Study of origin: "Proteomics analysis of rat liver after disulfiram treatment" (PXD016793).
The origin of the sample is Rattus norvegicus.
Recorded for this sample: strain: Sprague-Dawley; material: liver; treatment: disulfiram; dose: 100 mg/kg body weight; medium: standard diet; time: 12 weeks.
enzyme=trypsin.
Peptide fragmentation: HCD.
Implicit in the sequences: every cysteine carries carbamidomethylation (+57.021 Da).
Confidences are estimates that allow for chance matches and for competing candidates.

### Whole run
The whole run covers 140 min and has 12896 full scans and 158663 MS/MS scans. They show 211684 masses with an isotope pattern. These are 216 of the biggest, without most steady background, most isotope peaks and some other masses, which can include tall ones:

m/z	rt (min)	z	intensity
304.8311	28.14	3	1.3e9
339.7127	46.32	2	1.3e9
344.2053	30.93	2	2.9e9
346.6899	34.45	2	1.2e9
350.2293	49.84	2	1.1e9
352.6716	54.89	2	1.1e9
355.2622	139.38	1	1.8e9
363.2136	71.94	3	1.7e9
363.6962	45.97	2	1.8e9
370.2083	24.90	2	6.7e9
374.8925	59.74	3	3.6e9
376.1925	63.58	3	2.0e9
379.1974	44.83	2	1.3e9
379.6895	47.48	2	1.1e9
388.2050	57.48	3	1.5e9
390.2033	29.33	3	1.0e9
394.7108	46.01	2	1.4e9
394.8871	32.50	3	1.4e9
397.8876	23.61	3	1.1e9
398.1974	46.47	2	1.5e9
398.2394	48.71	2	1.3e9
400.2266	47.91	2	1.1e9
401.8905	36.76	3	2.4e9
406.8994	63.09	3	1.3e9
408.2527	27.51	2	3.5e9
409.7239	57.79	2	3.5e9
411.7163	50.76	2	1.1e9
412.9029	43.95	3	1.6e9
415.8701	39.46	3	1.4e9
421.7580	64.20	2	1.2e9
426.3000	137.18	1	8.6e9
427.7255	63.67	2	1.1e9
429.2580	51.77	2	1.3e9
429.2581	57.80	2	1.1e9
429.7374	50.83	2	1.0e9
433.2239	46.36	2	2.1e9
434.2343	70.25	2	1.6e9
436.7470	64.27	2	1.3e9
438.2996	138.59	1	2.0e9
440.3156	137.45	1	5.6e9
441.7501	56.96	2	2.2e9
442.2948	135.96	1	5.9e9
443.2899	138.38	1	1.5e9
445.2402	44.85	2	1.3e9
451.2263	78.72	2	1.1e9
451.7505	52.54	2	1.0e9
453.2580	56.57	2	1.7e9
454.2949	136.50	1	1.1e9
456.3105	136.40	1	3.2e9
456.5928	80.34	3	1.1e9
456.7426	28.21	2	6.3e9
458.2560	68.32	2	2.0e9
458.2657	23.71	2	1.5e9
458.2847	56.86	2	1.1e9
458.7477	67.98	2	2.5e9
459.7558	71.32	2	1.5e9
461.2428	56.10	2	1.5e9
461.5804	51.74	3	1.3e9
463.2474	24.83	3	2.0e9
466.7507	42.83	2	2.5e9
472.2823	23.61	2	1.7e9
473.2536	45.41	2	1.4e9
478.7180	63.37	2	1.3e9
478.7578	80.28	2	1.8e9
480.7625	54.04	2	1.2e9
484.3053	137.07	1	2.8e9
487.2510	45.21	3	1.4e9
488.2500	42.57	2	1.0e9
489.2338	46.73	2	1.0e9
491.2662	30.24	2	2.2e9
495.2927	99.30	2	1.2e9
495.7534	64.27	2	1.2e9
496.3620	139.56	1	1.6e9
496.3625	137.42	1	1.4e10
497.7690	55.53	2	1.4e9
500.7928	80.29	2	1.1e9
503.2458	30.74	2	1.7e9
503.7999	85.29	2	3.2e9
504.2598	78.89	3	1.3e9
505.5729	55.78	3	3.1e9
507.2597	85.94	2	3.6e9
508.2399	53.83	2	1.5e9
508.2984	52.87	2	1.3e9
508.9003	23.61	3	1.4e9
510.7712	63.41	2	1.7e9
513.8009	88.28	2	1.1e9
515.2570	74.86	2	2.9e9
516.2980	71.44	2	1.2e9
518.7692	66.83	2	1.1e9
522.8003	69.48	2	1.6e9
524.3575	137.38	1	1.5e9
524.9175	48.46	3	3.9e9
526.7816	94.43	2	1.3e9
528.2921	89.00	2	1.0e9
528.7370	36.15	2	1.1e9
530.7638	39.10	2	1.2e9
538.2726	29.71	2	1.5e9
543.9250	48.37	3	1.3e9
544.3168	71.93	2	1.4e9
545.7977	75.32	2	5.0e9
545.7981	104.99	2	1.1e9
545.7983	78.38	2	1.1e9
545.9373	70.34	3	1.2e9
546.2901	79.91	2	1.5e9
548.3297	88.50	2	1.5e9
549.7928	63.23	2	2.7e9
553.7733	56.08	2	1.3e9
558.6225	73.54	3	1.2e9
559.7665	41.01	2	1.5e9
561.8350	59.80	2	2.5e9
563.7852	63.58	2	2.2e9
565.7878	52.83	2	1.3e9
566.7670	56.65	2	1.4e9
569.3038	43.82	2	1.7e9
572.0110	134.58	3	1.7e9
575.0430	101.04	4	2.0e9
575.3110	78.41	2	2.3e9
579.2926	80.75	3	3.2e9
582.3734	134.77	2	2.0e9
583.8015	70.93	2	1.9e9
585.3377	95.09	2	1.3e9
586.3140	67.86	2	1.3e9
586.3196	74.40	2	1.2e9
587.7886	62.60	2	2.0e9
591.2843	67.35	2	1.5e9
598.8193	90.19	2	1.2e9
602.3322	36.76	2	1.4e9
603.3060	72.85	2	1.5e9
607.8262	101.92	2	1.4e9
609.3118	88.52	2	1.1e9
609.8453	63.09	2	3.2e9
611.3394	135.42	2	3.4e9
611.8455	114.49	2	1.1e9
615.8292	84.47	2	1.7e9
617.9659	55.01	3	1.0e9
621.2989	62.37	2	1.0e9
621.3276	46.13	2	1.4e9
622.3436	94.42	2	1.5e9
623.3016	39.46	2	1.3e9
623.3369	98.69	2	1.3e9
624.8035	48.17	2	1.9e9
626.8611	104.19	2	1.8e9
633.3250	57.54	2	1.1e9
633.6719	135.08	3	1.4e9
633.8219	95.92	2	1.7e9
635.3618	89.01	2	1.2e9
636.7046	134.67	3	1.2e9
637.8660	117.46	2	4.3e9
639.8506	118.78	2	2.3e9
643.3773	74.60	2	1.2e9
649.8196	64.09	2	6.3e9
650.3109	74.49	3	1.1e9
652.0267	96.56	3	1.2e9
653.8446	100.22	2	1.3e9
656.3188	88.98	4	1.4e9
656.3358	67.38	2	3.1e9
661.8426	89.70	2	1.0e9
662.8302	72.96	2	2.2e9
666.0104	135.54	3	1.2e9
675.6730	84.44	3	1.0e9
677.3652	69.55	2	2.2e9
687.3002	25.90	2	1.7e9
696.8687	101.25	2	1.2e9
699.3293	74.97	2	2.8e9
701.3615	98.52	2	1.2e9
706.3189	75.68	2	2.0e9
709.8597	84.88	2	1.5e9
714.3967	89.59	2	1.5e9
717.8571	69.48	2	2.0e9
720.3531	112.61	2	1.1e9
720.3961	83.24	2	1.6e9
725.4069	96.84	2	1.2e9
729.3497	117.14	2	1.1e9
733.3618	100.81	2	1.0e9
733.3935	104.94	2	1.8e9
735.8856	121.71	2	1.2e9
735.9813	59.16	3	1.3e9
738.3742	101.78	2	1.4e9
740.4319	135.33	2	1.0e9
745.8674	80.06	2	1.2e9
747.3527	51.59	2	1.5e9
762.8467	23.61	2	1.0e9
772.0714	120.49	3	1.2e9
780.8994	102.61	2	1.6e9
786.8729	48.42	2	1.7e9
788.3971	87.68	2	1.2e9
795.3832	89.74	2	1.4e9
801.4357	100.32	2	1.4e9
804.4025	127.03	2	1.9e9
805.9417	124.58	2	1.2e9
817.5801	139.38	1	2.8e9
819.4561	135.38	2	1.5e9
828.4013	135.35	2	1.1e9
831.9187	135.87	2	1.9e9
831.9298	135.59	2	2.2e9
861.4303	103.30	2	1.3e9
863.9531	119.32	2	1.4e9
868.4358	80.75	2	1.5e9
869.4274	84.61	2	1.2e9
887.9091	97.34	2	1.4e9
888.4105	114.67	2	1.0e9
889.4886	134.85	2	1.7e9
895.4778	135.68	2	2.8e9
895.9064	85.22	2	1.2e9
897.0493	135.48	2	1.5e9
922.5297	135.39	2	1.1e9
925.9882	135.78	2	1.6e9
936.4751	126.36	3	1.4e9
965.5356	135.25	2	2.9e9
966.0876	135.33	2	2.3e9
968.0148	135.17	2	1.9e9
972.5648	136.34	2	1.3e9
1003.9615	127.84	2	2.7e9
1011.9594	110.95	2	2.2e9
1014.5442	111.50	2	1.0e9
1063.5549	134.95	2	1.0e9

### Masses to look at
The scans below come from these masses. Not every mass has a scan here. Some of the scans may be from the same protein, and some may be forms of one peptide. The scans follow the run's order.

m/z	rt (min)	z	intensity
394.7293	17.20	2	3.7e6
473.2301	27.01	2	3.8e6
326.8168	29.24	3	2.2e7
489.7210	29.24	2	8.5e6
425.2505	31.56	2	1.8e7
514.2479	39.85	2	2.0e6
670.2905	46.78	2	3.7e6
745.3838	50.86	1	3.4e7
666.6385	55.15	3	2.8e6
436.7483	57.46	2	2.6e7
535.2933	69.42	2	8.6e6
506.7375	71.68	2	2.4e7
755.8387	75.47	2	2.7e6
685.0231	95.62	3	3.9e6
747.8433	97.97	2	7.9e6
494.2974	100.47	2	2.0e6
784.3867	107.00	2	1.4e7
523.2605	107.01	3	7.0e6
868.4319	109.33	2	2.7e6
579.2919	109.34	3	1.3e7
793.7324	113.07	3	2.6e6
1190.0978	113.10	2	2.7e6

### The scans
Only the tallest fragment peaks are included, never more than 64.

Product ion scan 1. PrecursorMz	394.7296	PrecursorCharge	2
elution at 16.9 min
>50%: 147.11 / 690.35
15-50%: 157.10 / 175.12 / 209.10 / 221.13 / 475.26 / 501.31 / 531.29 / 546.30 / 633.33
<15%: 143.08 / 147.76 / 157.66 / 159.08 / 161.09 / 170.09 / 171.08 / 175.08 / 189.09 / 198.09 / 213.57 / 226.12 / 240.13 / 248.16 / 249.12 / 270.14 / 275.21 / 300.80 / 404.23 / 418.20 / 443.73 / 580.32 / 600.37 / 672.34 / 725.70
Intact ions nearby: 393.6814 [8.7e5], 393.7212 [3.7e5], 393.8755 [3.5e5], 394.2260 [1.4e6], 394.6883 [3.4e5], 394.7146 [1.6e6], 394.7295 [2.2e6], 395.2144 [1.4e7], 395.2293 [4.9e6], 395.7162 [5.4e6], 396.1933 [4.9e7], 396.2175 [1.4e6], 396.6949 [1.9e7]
Interpretation: STVPEKK
Est. probability: 90%
From: Haptoglobin (Hp, P06866)
Peak identities:
147.11 → y1
161.09 → a2
171.08 → b2-H2O
189.09 → b2
270.14 → b3-H2O
275.21 → y2
501.31 → y4
600.37 → y5

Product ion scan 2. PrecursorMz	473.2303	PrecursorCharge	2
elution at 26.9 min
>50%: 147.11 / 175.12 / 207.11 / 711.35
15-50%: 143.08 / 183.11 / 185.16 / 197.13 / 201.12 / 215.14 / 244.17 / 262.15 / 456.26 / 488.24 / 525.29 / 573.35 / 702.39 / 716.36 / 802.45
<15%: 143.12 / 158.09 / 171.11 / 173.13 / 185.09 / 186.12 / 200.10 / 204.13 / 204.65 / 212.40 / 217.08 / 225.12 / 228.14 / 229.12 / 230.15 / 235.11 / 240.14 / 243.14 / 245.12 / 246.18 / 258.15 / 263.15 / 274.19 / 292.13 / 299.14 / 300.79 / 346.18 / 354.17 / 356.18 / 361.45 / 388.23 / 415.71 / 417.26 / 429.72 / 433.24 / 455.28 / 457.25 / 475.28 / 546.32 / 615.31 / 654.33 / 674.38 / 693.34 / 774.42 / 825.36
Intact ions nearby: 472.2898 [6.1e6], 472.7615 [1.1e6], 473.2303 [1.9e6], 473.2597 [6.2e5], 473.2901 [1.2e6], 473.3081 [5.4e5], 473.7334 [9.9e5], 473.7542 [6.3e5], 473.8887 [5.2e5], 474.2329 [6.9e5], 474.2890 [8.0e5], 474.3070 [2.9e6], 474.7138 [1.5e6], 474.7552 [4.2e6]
Interpretation: SFGEHNVR
Est. probability: 99%
From: Evolutionarily conserved signaling intermediate in Toll pathway, mitochondrial (Ecsit, Q5XIC2)
Peak identities:
158.09 → y1-NH3
175.12 → y1
207.11 → a2
235.11 → b2
263.15 → y4(2+)
274.19 → y2
292.13 → b3
356.18 → y6(2+)
388.23 → y3
429.72 → y7(2+)
525.29 → y4
654.33 → y5
693.34 → y6-H2O
711.35 → y6
Apparently also in the isolation window: AAGAQIQGTK (2+), giving b2 143.08, y1 147.11, b3 200.10, y4 433.24, y6 674.38, y8 802.45

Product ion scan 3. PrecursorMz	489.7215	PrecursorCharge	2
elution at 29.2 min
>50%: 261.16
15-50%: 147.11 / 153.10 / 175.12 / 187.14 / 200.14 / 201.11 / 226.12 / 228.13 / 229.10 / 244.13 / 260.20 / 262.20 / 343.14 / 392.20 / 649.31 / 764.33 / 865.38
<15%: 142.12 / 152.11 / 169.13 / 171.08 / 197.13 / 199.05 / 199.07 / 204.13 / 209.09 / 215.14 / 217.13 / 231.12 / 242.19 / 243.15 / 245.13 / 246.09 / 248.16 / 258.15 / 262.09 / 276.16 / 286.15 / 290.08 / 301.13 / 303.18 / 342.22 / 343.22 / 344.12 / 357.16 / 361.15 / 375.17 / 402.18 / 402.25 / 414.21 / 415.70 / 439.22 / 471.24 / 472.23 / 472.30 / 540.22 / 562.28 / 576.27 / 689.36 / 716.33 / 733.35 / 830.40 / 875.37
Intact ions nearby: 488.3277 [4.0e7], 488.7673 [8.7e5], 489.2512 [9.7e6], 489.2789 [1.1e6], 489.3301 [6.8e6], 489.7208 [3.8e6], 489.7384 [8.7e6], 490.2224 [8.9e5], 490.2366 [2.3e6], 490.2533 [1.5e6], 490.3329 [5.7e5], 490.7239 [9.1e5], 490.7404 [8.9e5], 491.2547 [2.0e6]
Interpretation: CELHYEK
Est. probability: 90%
From: Haptoglobin (Hp, P06866)
Peak identities:
147.11 → y1
258.15 → y2-H2O
262.09 → a2
276.16 → y2
290.08 → b2
343.14 → b5-H2O(2+)
375.17 → a3
439.22 → y3
540.22 → b4
576.27 → y4
689.36 → y5

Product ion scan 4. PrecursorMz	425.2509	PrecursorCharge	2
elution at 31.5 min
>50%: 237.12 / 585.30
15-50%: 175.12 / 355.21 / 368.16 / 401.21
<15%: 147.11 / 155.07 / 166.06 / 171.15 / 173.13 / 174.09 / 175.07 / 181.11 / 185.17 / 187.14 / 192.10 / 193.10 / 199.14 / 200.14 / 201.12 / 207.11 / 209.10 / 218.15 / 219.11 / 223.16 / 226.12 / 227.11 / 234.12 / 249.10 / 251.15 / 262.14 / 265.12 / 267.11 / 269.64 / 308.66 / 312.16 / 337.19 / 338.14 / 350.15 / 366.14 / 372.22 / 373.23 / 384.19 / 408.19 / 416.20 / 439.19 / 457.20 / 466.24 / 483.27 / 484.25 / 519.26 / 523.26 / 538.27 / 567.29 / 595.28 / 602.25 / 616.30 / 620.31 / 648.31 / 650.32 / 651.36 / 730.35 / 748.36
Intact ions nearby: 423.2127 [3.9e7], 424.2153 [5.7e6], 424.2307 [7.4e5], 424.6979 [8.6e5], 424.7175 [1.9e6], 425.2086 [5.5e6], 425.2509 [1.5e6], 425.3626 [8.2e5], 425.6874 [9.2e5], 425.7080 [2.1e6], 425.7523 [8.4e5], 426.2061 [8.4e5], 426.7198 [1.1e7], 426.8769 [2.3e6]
Interpretation: VVLHPER
Est. probability: 95%
From: Haptoglobin (Hp, P06866)
Peak identities:
171.15 → a2
175.12 → y1
199.14 → b2
269.64 → y4(2+)
384.19 → y3-NH3
401.21 → y3
538.27 → y4
651.36 → y5

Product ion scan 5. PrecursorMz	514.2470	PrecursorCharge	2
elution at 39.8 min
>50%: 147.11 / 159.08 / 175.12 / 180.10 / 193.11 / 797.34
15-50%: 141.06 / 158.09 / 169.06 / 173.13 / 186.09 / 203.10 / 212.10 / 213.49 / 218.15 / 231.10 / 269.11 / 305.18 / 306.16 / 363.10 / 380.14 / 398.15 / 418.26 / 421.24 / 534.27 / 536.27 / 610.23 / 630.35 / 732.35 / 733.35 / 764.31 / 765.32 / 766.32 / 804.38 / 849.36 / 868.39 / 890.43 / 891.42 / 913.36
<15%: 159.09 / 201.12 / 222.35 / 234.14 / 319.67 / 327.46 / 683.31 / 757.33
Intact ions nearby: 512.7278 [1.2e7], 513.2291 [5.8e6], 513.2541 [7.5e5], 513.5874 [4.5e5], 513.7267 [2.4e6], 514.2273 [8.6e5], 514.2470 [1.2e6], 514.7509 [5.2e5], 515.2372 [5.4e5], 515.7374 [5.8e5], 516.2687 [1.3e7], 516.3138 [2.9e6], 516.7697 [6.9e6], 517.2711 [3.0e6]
Interpretation: HMEPDLSAK
Est. probability: 99%
From: Evolutionarily conserved signaling intermediate in Toll pathway, mitochondrial (Ecsit, Q5XIC2)
Peak identities:
147.11 → y1
201.12 → y2-NH3
218.15 → y2
269.11 → b2
305.18 → y3
380.14 → b3-H2O
398.15 → b3
418.26 → y4
610.23 → b5
630.35 → y6
890.43 → y8

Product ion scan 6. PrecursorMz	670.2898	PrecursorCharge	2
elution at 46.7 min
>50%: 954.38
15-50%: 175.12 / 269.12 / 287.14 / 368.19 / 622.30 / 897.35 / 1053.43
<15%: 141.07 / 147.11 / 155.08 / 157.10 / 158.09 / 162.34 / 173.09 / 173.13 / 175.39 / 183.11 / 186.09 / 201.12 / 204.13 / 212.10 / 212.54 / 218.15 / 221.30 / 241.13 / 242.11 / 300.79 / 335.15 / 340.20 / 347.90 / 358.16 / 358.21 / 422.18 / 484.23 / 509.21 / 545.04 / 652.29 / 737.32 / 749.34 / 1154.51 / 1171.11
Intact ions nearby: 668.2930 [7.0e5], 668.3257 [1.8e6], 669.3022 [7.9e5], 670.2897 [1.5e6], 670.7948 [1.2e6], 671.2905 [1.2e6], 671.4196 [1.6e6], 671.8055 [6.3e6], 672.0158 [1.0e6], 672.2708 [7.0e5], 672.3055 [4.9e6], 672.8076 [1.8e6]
Interpretation: GGATVGCDLSSCR
Est. probability: 99%
From: PHD finger protein 11 (Phf11, Q5I0E2)
Peak identities:
155.08 → int. AT-H2O
157.10 → int. VG
158.09 → a3
173.09 → int. AT
173.13 → int. TV-CO
175.12 → y1
183.11 → int. TV-H2O
186.09 → b3
201.12 → int. TV
269.12 → b4-H2O
287.14 → b4
335.15 → y2
368.19 → b5-H2O
422.18 → y3
509.21 → y4
622.30 → y5
737.32 → y6
897.35 → y7
954.38 → y8
1053.43 → y9

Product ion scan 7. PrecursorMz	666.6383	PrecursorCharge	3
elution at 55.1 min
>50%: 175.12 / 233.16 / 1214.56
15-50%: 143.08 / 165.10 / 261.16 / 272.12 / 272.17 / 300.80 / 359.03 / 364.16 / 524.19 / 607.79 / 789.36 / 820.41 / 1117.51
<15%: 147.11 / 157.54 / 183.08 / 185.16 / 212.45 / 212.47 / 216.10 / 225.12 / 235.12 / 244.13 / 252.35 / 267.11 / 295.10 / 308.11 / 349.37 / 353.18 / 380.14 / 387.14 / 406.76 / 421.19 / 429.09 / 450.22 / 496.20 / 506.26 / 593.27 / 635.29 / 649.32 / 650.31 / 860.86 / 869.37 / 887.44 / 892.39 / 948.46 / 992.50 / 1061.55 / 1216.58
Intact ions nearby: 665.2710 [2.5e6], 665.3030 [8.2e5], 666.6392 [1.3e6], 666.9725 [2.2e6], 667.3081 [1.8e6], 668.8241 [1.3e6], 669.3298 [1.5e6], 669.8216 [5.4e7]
Interpretation: IFCPEHPPQQEETTER
Est. probability: 99%
From: PHD finger protein 11 (Phf11, Q5I0E2)
Peak identities:
175.12 → y1
233.16 → a2
235.12 → int. HP
261.16 → b2
267.11 → int. EH
308.11 → int. FC
364.16 → int. PEH
421.19 → b3
506.26 → y4
524.19 → int. CPEH
607.79 → y10(2+)
635.29 → y5
789.36 → y13(2+)
860.86 → y14-NH3(2+)
869.37 → y14(2+)
892.39 → y7
1117.51 → y9
1214.56 → y10

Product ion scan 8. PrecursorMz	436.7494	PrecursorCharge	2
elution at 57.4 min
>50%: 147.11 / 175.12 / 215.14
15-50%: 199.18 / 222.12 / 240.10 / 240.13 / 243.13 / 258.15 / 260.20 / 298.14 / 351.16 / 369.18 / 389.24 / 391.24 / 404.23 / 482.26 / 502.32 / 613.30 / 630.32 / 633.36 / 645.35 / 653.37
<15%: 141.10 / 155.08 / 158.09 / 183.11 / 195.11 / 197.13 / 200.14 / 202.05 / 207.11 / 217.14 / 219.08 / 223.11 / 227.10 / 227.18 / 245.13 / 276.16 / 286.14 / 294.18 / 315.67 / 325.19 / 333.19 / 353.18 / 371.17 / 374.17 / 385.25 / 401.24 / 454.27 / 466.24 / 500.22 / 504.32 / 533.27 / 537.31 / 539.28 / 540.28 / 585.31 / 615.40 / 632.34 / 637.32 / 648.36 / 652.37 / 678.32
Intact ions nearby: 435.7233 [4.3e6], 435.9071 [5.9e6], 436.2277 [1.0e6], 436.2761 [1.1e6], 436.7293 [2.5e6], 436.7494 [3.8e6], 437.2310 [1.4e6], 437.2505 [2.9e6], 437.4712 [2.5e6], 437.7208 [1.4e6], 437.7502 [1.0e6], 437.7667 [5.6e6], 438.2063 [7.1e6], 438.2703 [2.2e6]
Interpretation: (-17.03)-QKEIMIK
Est. probability: 99%
From: Apolipoprotein C-I (Apoc1, P19939)
Peak identities:
147.11 → y1
222.12 → b2-H2O
223.11 → b2-NH3
240.13 → b2
260.20 → y2
351.16 → b3-H2O
369.18 → b3
374.17 → int. EIM
391.24 → y3
454.27 → a4
482.26 → b4
504.32 → y4
585.31 → a5
613.30 → b5
633.36 → y5

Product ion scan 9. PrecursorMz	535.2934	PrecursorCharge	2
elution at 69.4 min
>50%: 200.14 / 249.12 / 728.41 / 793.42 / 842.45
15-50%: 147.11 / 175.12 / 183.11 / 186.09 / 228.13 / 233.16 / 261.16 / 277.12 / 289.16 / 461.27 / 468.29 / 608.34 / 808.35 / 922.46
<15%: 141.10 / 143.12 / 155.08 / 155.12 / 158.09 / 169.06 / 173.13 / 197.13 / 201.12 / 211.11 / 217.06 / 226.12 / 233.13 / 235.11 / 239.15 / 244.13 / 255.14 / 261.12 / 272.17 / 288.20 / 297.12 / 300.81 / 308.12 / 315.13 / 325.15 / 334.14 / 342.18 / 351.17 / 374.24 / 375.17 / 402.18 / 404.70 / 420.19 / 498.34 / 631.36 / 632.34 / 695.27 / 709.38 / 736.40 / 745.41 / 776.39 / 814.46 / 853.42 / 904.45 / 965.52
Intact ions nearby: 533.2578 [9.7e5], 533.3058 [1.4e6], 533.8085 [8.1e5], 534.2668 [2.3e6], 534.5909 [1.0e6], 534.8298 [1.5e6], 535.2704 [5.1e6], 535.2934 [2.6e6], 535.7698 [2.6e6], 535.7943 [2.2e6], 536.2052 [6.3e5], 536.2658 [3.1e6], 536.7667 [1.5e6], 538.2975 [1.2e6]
Interpretation: NINPYPVPR
Est. probability: 99%
From: Evolutionarily conserved signaling intermediate in Toll pathway, mitochondrial (Ecsit, Q5XIC2)
Peak identities:
158.09 → y1-NH3
175.12 → y1
200.14 → a2
211.11 → b2-NH3
228.13 → b2
255.14 → y2-NH3
272.17 → y2
325.15 → b3-NH3
342.18 → b3
375.17 → int. NPY
468.29 → y4
631.36 → y5
728.41 → y6
842.45 → y7

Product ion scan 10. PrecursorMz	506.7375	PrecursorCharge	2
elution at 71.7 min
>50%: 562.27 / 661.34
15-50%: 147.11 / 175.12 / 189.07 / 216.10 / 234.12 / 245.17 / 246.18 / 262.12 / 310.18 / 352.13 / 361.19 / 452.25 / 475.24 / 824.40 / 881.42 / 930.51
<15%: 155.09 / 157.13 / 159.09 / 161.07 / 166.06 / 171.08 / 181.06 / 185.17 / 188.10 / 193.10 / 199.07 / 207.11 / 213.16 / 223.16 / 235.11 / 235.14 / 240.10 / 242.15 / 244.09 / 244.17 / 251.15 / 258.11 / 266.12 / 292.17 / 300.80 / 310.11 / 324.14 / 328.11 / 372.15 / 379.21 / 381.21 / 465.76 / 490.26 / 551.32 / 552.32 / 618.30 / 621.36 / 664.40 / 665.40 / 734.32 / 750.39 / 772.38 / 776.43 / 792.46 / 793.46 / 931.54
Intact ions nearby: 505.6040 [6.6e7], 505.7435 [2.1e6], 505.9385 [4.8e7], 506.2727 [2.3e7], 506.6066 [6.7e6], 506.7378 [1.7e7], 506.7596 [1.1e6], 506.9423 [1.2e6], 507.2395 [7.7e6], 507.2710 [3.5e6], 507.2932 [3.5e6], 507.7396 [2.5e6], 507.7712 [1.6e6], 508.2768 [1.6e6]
Interpretation: MGYVSGWGR
Est. probability: 99%
From: Haptoglobin (Hp, P06866)
Peak identities:
159.09 → W immonium
161.07 → a2
175.12 → y1
189.07 → b2
324.14 → a3
352.13 → b3
475.24 → y4
562.27 → y5
661.34 → y6
824.40 → y7
881.42 → y8
Apparently also in the isolation window: TNEQIHQLVAAYK (3+), giving y1 147.11, b2 216.10, y2 310.18, y3 381.21, y4 452.25, y5 551.32, y6 664.40, y7 792.46

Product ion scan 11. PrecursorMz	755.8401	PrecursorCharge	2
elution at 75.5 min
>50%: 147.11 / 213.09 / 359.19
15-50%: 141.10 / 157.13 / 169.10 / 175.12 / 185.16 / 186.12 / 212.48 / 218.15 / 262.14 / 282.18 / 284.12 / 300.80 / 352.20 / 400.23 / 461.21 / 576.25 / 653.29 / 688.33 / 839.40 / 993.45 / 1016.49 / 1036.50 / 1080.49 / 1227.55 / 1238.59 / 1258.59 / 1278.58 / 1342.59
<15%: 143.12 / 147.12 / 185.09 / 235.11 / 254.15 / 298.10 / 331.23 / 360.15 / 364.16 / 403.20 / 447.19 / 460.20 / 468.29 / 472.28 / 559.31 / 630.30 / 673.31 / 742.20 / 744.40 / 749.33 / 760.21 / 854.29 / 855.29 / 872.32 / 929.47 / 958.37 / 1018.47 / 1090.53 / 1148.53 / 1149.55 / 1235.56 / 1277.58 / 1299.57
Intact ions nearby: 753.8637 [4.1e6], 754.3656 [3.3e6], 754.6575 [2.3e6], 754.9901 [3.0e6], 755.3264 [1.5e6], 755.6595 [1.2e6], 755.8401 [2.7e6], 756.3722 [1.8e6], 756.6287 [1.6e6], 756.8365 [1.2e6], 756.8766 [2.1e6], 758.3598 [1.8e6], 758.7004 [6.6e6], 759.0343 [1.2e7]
Interpretation: APDFSSAM(+15.99)ESLPDK
Est. probability: 99%
From: Apolipoprotein C-I (Apoc1, P19939)
Peak identities:
141.10 → a2
147.11 → y1
169.10 → b2
262.14 → y2
284.12 → b3
359.19 → y3
360.15 → int. PDF
447.19 → int. PDFS
472.28 → y4
559.31 → y5
993.45 → y9
1016.49 → y10-CH4SO
1080.49 → y10
1227.55 → y11
1278.58 → y12-CH4SO
1342.59 → y12

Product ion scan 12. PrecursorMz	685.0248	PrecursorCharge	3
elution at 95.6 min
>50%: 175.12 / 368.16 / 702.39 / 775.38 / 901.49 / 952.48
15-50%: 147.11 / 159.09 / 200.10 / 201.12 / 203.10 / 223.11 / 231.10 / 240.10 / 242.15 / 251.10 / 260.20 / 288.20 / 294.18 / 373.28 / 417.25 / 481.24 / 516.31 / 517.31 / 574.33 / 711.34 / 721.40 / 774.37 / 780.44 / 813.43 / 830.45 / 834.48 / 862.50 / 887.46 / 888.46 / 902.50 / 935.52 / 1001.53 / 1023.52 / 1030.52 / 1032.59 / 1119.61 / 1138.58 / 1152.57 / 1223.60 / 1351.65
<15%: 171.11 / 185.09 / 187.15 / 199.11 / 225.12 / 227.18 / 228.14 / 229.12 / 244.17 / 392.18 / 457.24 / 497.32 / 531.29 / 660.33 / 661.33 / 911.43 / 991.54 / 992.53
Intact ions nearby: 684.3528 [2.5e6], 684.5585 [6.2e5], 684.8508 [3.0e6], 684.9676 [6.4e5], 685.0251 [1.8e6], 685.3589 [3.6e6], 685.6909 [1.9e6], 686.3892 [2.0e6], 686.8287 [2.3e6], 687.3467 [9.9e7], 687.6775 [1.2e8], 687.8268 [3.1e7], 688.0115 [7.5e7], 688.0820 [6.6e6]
Interpretation: LQVRPADGDAEAQWVEIR
Est. probability: 90%
From: D-aminoacyl-tRNA deacylase 2 (Dtd2, A6HBI1)
Peak identities:
159.09 → W immonium
175.12 → y1
225.12 → b2-NH3
242.15 → b2
288.20 → y2
417.25 → y3
497.32 → b4
516.31 → y4
702.39 → y5
780.44 → b7
813.43 → y6-NH3
830.45 → y6
901.49 → y7
952.48 → b9
1023.52 → b10
1152.57 → b11
1223.60 → b12
1351.65 → b13

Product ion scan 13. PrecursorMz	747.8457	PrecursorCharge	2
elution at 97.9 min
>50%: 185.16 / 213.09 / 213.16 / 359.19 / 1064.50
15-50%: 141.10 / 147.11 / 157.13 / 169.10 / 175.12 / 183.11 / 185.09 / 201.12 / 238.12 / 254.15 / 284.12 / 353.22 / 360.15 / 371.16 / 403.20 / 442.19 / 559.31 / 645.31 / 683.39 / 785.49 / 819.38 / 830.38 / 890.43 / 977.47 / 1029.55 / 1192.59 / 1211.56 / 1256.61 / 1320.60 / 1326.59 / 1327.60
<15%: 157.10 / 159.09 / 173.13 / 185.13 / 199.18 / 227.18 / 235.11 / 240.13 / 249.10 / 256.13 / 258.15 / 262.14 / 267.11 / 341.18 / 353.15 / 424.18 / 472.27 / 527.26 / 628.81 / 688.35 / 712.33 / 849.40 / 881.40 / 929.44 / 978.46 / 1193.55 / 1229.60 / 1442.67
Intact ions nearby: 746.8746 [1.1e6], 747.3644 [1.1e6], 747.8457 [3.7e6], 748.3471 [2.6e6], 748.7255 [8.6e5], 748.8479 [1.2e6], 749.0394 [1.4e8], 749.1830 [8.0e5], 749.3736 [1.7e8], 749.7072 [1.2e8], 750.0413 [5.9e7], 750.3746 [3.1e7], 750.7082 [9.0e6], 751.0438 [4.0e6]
Relative to scan 11, the neutral mass is about 15.99 Da lighter. Shared peaks include that scan's b2, b3, y1, y2, y3, y4 and y5. Moved by the same mass: scan 11's y9 to 977.47, y10 to 1064.50, y11 to 1211.56, y12 to 1326.59.
Interpretation: APDFSSAMESLPDK
Est. probability: 99%
From: Apolipoprotein C-I (Apoc1, P19939)
Peak identities:
141.10 → a2
147.11 → y1
169.10 → b2
256.13 → a3
262.14 → y2
284.12 → b3
341.18 → y3-H2O
359.19 → y3
360.15 → int. PDF
472.27 → y4
559.31 → y5
688.35 → y6
712.33 → y13(2+)
819.38 → y7
890.43 → y8
977.47 → y9
1064.50 → y10
1193.55 → y11-H2O
1211.56 → y11
1326.59 → y12

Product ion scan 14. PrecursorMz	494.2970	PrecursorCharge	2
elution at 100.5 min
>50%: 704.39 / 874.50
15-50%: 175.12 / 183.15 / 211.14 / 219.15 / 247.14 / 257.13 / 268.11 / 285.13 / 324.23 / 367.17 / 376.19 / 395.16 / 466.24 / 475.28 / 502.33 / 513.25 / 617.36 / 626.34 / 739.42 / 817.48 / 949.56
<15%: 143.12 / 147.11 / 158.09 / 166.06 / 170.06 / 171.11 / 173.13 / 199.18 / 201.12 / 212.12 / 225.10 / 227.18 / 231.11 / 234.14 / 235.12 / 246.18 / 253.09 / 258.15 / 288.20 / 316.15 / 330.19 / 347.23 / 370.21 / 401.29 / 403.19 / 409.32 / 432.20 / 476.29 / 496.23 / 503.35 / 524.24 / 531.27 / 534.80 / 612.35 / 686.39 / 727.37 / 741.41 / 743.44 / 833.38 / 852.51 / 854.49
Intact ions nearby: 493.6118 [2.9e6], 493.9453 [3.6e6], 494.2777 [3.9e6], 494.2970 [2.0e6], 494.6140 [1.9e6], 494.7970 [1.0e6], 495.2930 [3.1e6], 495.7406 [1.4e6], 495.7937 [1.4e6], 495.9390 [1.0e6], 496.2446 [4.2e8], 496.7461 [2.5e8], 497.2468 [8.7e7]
Interpretation: LGLKDSQVK
Est. probability: 98%
From: Homeobox protein DBX1 (Dbx1, Q5NSW5)
Peak identities:
143.12 → a2
147.11 → y1
171.11 → b2
246.18 → y2
686.39 → y6-H2O
704.39 → y6
817.48 → y7
874.50 → y8

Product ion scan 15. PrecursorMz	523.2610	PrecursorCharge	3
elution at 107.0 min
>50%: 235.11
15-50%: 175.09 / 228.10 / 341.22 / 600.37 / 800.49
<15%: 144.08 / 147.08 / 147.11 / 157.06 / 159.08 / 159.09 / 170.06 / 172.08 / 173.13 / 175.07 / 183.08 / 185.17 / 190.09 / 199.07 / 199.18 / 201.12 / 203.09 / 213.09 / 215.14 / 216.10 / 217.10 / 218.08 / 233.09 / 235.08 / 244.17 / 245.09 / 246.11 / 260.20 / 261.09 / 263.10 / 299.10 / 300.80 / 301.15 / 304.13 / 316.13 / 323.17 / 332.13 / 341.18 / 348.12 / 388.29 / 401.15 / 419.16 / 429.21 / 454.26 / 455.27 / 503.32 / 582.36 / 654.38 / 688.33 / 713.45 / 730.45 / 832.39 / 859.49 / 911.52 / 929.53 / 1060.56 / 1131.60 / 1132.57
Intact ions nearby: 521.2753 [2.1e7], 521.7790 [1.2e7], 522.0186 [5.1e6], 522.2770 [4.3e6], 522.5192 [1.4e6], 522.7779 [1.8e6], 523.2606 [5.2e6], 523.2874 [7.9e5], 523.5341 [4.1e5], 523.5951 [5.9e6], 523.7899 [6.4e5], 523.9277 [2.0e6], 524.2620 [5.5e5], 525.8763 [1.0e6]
Interpretation: DFSSAMESLPDKLK
Est. probability: 99%
From: Apolipoprotein C-I (Apoc1, P19939)
Peak identities:
147.08 → int. SS-CO
147.11 → y1
157.06 → int. SS-H2O
159.08 → int. SA
173.13 → int. SL-CO
175.07 → int. SS
201.12 → int. SL
203.09 → int. AM
213.09 → int. PD
228.10 → int. SSA-H2O
233.09 → int. ME-CO
235.11 → a2
245.09 → b2-H2O
246.11 → int. SSA
260.20 → y2
261.09 → int. ME
263.10 → b2
332.13 → b3-H2O
341.18 → int. PDK
348.12 → int. MES
388.29 → y3
419.16 → b4-H2O
503.32 → y4
582.36 → y5-H2O
600.37 → y5
713.45 → y6
800.49 → y7
911.52 → y8-H2O
929.53 → y8
1060.56 → y9
1131.60 → y10

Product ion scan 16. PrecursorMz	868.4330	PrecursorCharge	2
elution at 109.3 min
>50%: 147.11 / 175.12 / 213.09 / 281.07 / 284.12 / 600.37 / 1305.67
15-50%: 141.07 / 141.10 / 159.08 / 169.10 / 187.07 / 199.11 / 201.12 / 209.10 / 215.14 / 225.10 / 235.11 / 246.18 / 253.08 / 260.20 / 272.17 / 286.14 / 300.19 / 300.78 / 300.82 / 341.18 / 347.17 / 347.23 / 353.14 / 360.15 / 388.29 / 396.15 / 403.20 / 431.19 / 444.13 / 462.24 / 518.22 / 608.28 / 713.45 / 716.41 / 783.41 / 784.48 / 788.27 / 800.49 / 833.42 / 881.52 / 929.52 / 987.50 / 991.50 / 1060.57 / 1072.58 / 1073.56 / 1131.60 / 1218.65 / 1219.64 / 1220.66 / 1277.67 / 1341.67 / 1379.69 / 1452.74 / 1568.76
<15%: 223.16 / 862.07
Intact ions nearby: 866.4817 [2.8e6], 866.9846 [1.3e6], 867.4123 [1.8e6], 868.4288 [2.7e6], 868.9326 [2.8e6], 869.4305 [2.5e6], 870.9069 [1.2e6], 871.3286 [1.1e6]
Against scan 15, this peptide measures about 168.09 Da heavier. Shared peaks include scan 15's y2, y3, y5, y6, y7, y8, y9 and y10. Shifted by that mass: scan 15's b2 to 431.19 (b4 here).
Interpretation: APDFSSAMESLPDKLK
Est. probability: 99%
From: Apolipoprotein C-I (Apoc1, P19939)
Peak identities:
141.10 → a2
147.11 → y1
169.10 → b2
260.20 → y2
284.12 → b3
341.18 → int. PDK
360.15 → int. PDF
388.29 → y3
403.20 → a4
431.19 → b4
518.22 → b5
600.37 → y5
713.45 → y6
800.49 → y7
929.52 → y8
1060.57 → y9
1131.60 → y10
1218.65 → y11
1305.67 → y12
1452.74 → y13

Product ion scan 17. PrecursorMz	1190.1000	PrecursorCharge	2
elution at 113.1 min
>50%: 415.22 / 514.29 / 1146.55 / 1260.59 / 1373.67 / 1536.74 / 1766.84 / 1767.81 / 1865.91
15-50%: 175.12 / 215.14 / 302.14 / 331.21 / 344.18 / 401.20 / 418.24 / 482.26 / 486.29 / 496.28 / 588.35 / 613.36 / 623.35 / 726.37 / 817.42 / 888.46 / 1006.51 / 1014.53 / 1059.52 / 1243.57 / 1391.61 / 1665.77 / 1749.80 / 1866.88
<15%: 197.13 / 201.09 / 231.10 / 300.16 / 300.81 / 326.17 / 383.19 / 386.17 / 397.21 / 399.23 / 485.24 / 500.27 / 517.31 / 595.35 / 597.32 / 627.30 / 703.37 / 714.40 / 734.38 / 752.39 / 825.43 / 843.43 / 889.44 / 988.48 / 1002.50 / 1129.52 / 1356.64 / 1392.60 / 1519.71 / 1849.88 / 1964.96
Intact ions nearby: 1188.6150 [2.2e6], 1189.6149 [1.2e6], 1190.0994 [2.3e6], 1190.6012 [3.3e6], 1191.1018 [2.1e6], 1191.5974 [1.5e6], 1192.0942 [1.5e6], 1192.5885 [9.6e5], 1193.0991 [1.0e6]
Interpretation: LTEAVVTEYLNSGNANDAVSGVR
Est. probability: 90%
From: Eukaryotic translation initiation factor 4 gamma 2 (Eif4g2, A0ABZ3NNC4)
Peak identities:
175.12 → y1
197.13 → b2-H2O
201.09 → int. EA
215.14 → b2
231.10 → int. TE
300.16 → int. EAV
302.14 → int. TEA
326.17 → b3-H2O
331.21 → y3
344.18 → b3
397.21 → b4-H2O
399.23 → int. EAVV
401.20 → int. TEAV
415.22 → b4
418.24 → y4
486.29 → a5
496.28 → b5-H2O
514.29 → b5
517.31 → y5
588.35 → y6
595.35 → b6-H2O
613.36 → b6
703.37 → y7
714.40 → b7
817.42 → y8
825.43 → b8-H2O
843.43 → b8
888.46 → y9
988.48 → b9-H2O
1002.50 → y10
1006.51 → b9
1059.52 → y11
1129.52 → y12-NH3
1146.55 → y12
1243.57 → y13-NH3
1260.59 → y13
1356.64 → y14-NH3
1373.67 → y14
1519.71 → y15-NH3
1536.74 → y15
1665.77 → y16
1749.80 → y17-NH3
1766.84 → y17
1865.91 → y18
1964.96 → y19

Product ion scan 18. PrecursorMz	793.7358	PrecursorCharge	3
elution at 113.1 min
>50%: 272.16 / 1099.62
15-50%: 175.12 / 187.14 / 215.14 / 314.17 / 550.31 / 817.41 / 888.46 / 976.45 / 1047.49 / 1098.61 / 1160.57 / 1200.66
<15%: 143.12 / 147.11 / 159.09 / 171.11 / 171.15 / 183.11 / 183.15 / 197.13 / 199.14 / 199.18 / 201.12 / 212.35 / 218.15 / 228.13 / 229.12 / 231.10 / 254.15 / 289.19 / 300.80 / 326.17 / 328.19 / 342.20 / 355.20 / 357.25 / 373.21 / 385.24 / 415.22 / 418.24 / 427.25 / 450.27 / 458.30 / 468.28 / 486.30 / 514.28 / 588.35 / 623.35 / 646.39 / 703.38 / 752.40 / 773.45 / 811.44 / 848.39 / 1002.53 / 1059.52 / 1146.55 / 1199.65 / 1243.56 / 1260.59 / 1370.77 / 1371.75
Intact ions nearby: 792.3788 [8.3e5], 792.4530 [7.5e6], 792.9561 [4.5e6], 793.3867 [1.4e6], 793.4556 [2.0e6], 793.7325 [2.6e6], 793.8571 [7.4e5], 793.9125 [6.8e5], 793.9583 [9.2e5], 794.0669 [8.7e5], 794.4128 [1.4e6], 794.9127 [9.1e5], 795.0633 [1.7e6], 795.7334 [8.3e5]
The same neutral mass as scan 17, at another charge and at about the same time. The peaks in common include scan 17's y4, y6, y7, y8, y9, y11, y12 and y13.
Interpretation: LTEAVVTEYLNSGNANDAVSGVR
Est. probability: 90%
From: Eukaryotic translation initiation factor 4 gamma 2 (Eif4g2, A0ABZ3NNC4)
Peak identities:
175.12 → y1
187.14 → a2
197.13 → b2-H2O
215.14 → b2
326.17 → b3-H2O
415.22 → b4
418.24 → y4
514.28 → b5
588.35 → y6
703.38 → y7
817.41 → y8
888.46 → y9
1059.52 → y11
1146.55 → y12
1243.56 → y13-NH3
1260.59 → y13
Apparently also in the isolation window: VVDLLAQDADIVCR (2+), giving b2 199.14, b3 314.17, b4 427.25, y7 848.39, y8 976.45, y9 1047.49, y10 1160.57

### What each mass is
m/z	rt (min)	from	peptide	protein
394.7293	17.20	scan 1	STVPEKK	Hp
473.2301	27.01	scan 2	SFGEHNVR	Ecsit
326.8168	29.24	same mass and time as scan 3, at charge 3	CELHYEK	Hp
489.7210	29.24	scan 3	CELHYEK	Hp
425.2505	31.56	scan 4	VVLHPER	Hp
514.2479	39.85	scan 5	HMEPDLSAK	Ecsit
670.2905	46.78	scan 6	GGATVGCDLSSCR	Phf11
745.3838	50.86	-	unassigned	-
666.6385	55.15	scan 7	IFCPEHPPQQEETTER	Phf11
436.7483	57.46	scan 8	(-17.03)-QKEIMIK	Apoc1
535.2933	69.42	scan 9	NINPYPVPR	Ecsit
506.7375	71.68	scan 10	MGYVSGWGR	Hp
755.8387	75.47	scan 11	APDFSSAM(+15.99)ESLPDK	Apoc1
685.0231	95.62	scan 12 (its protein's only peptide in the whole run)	LQVRPADGDAEAQWVEIR	Dtd2 (rests on one peptide)
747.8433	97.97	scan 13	APDFSSAMESLPDK	Apoc1
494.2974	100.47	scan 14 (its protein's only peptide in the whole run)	LGLKDSQVK	Dbx1 (rests on one peptide)
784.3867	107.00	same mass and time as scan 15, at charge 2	DFSSAMESLPDKLK	Apoc1
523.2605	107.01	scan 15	DFSSAMESLPDKLK	Apoc1
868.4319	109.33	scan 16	APDFSSAMESLPDKLK	Apoc1
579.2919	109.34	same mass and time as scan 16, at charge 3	APDFSSAMESLPDKLK	Apoc1
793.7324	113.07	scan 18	LTEAVVTEYLNSGNANDAVSGVR	Eif4g2
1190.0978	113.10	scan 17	LTEAVVTEYLNSGNANDAVSGVR	Eif4g2

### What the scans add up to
- Scans 1, 3, 4 and 10: 4 peptides of Haptoglobin (Hp, P06866). These scans cover residues 177-183, 219-227 and 250-263 of its 347 residues.
- Scans 2, 5 and 9: 3 peptides of Evolutionarily conserved signaling intermediate in Toll pathway, mitochondrial (Ecsit, Q5XIC2). These scans cover residues 94-101, 208-216 and 232-240 of its 434 residues.
- Scans 6 and 7: 2 peptides of PHD finger protein 11 (Phf11, Q5I0E2). These scans cover residues 99-111 and 137-152 of its 336 residues.
- Scans 8, 11, 13, 15 and 16: 4 peptides of Apolipoprotein C-I (Apoc1, P19939). These scans cover residues 27-42 and 61-67 of its 88 residues.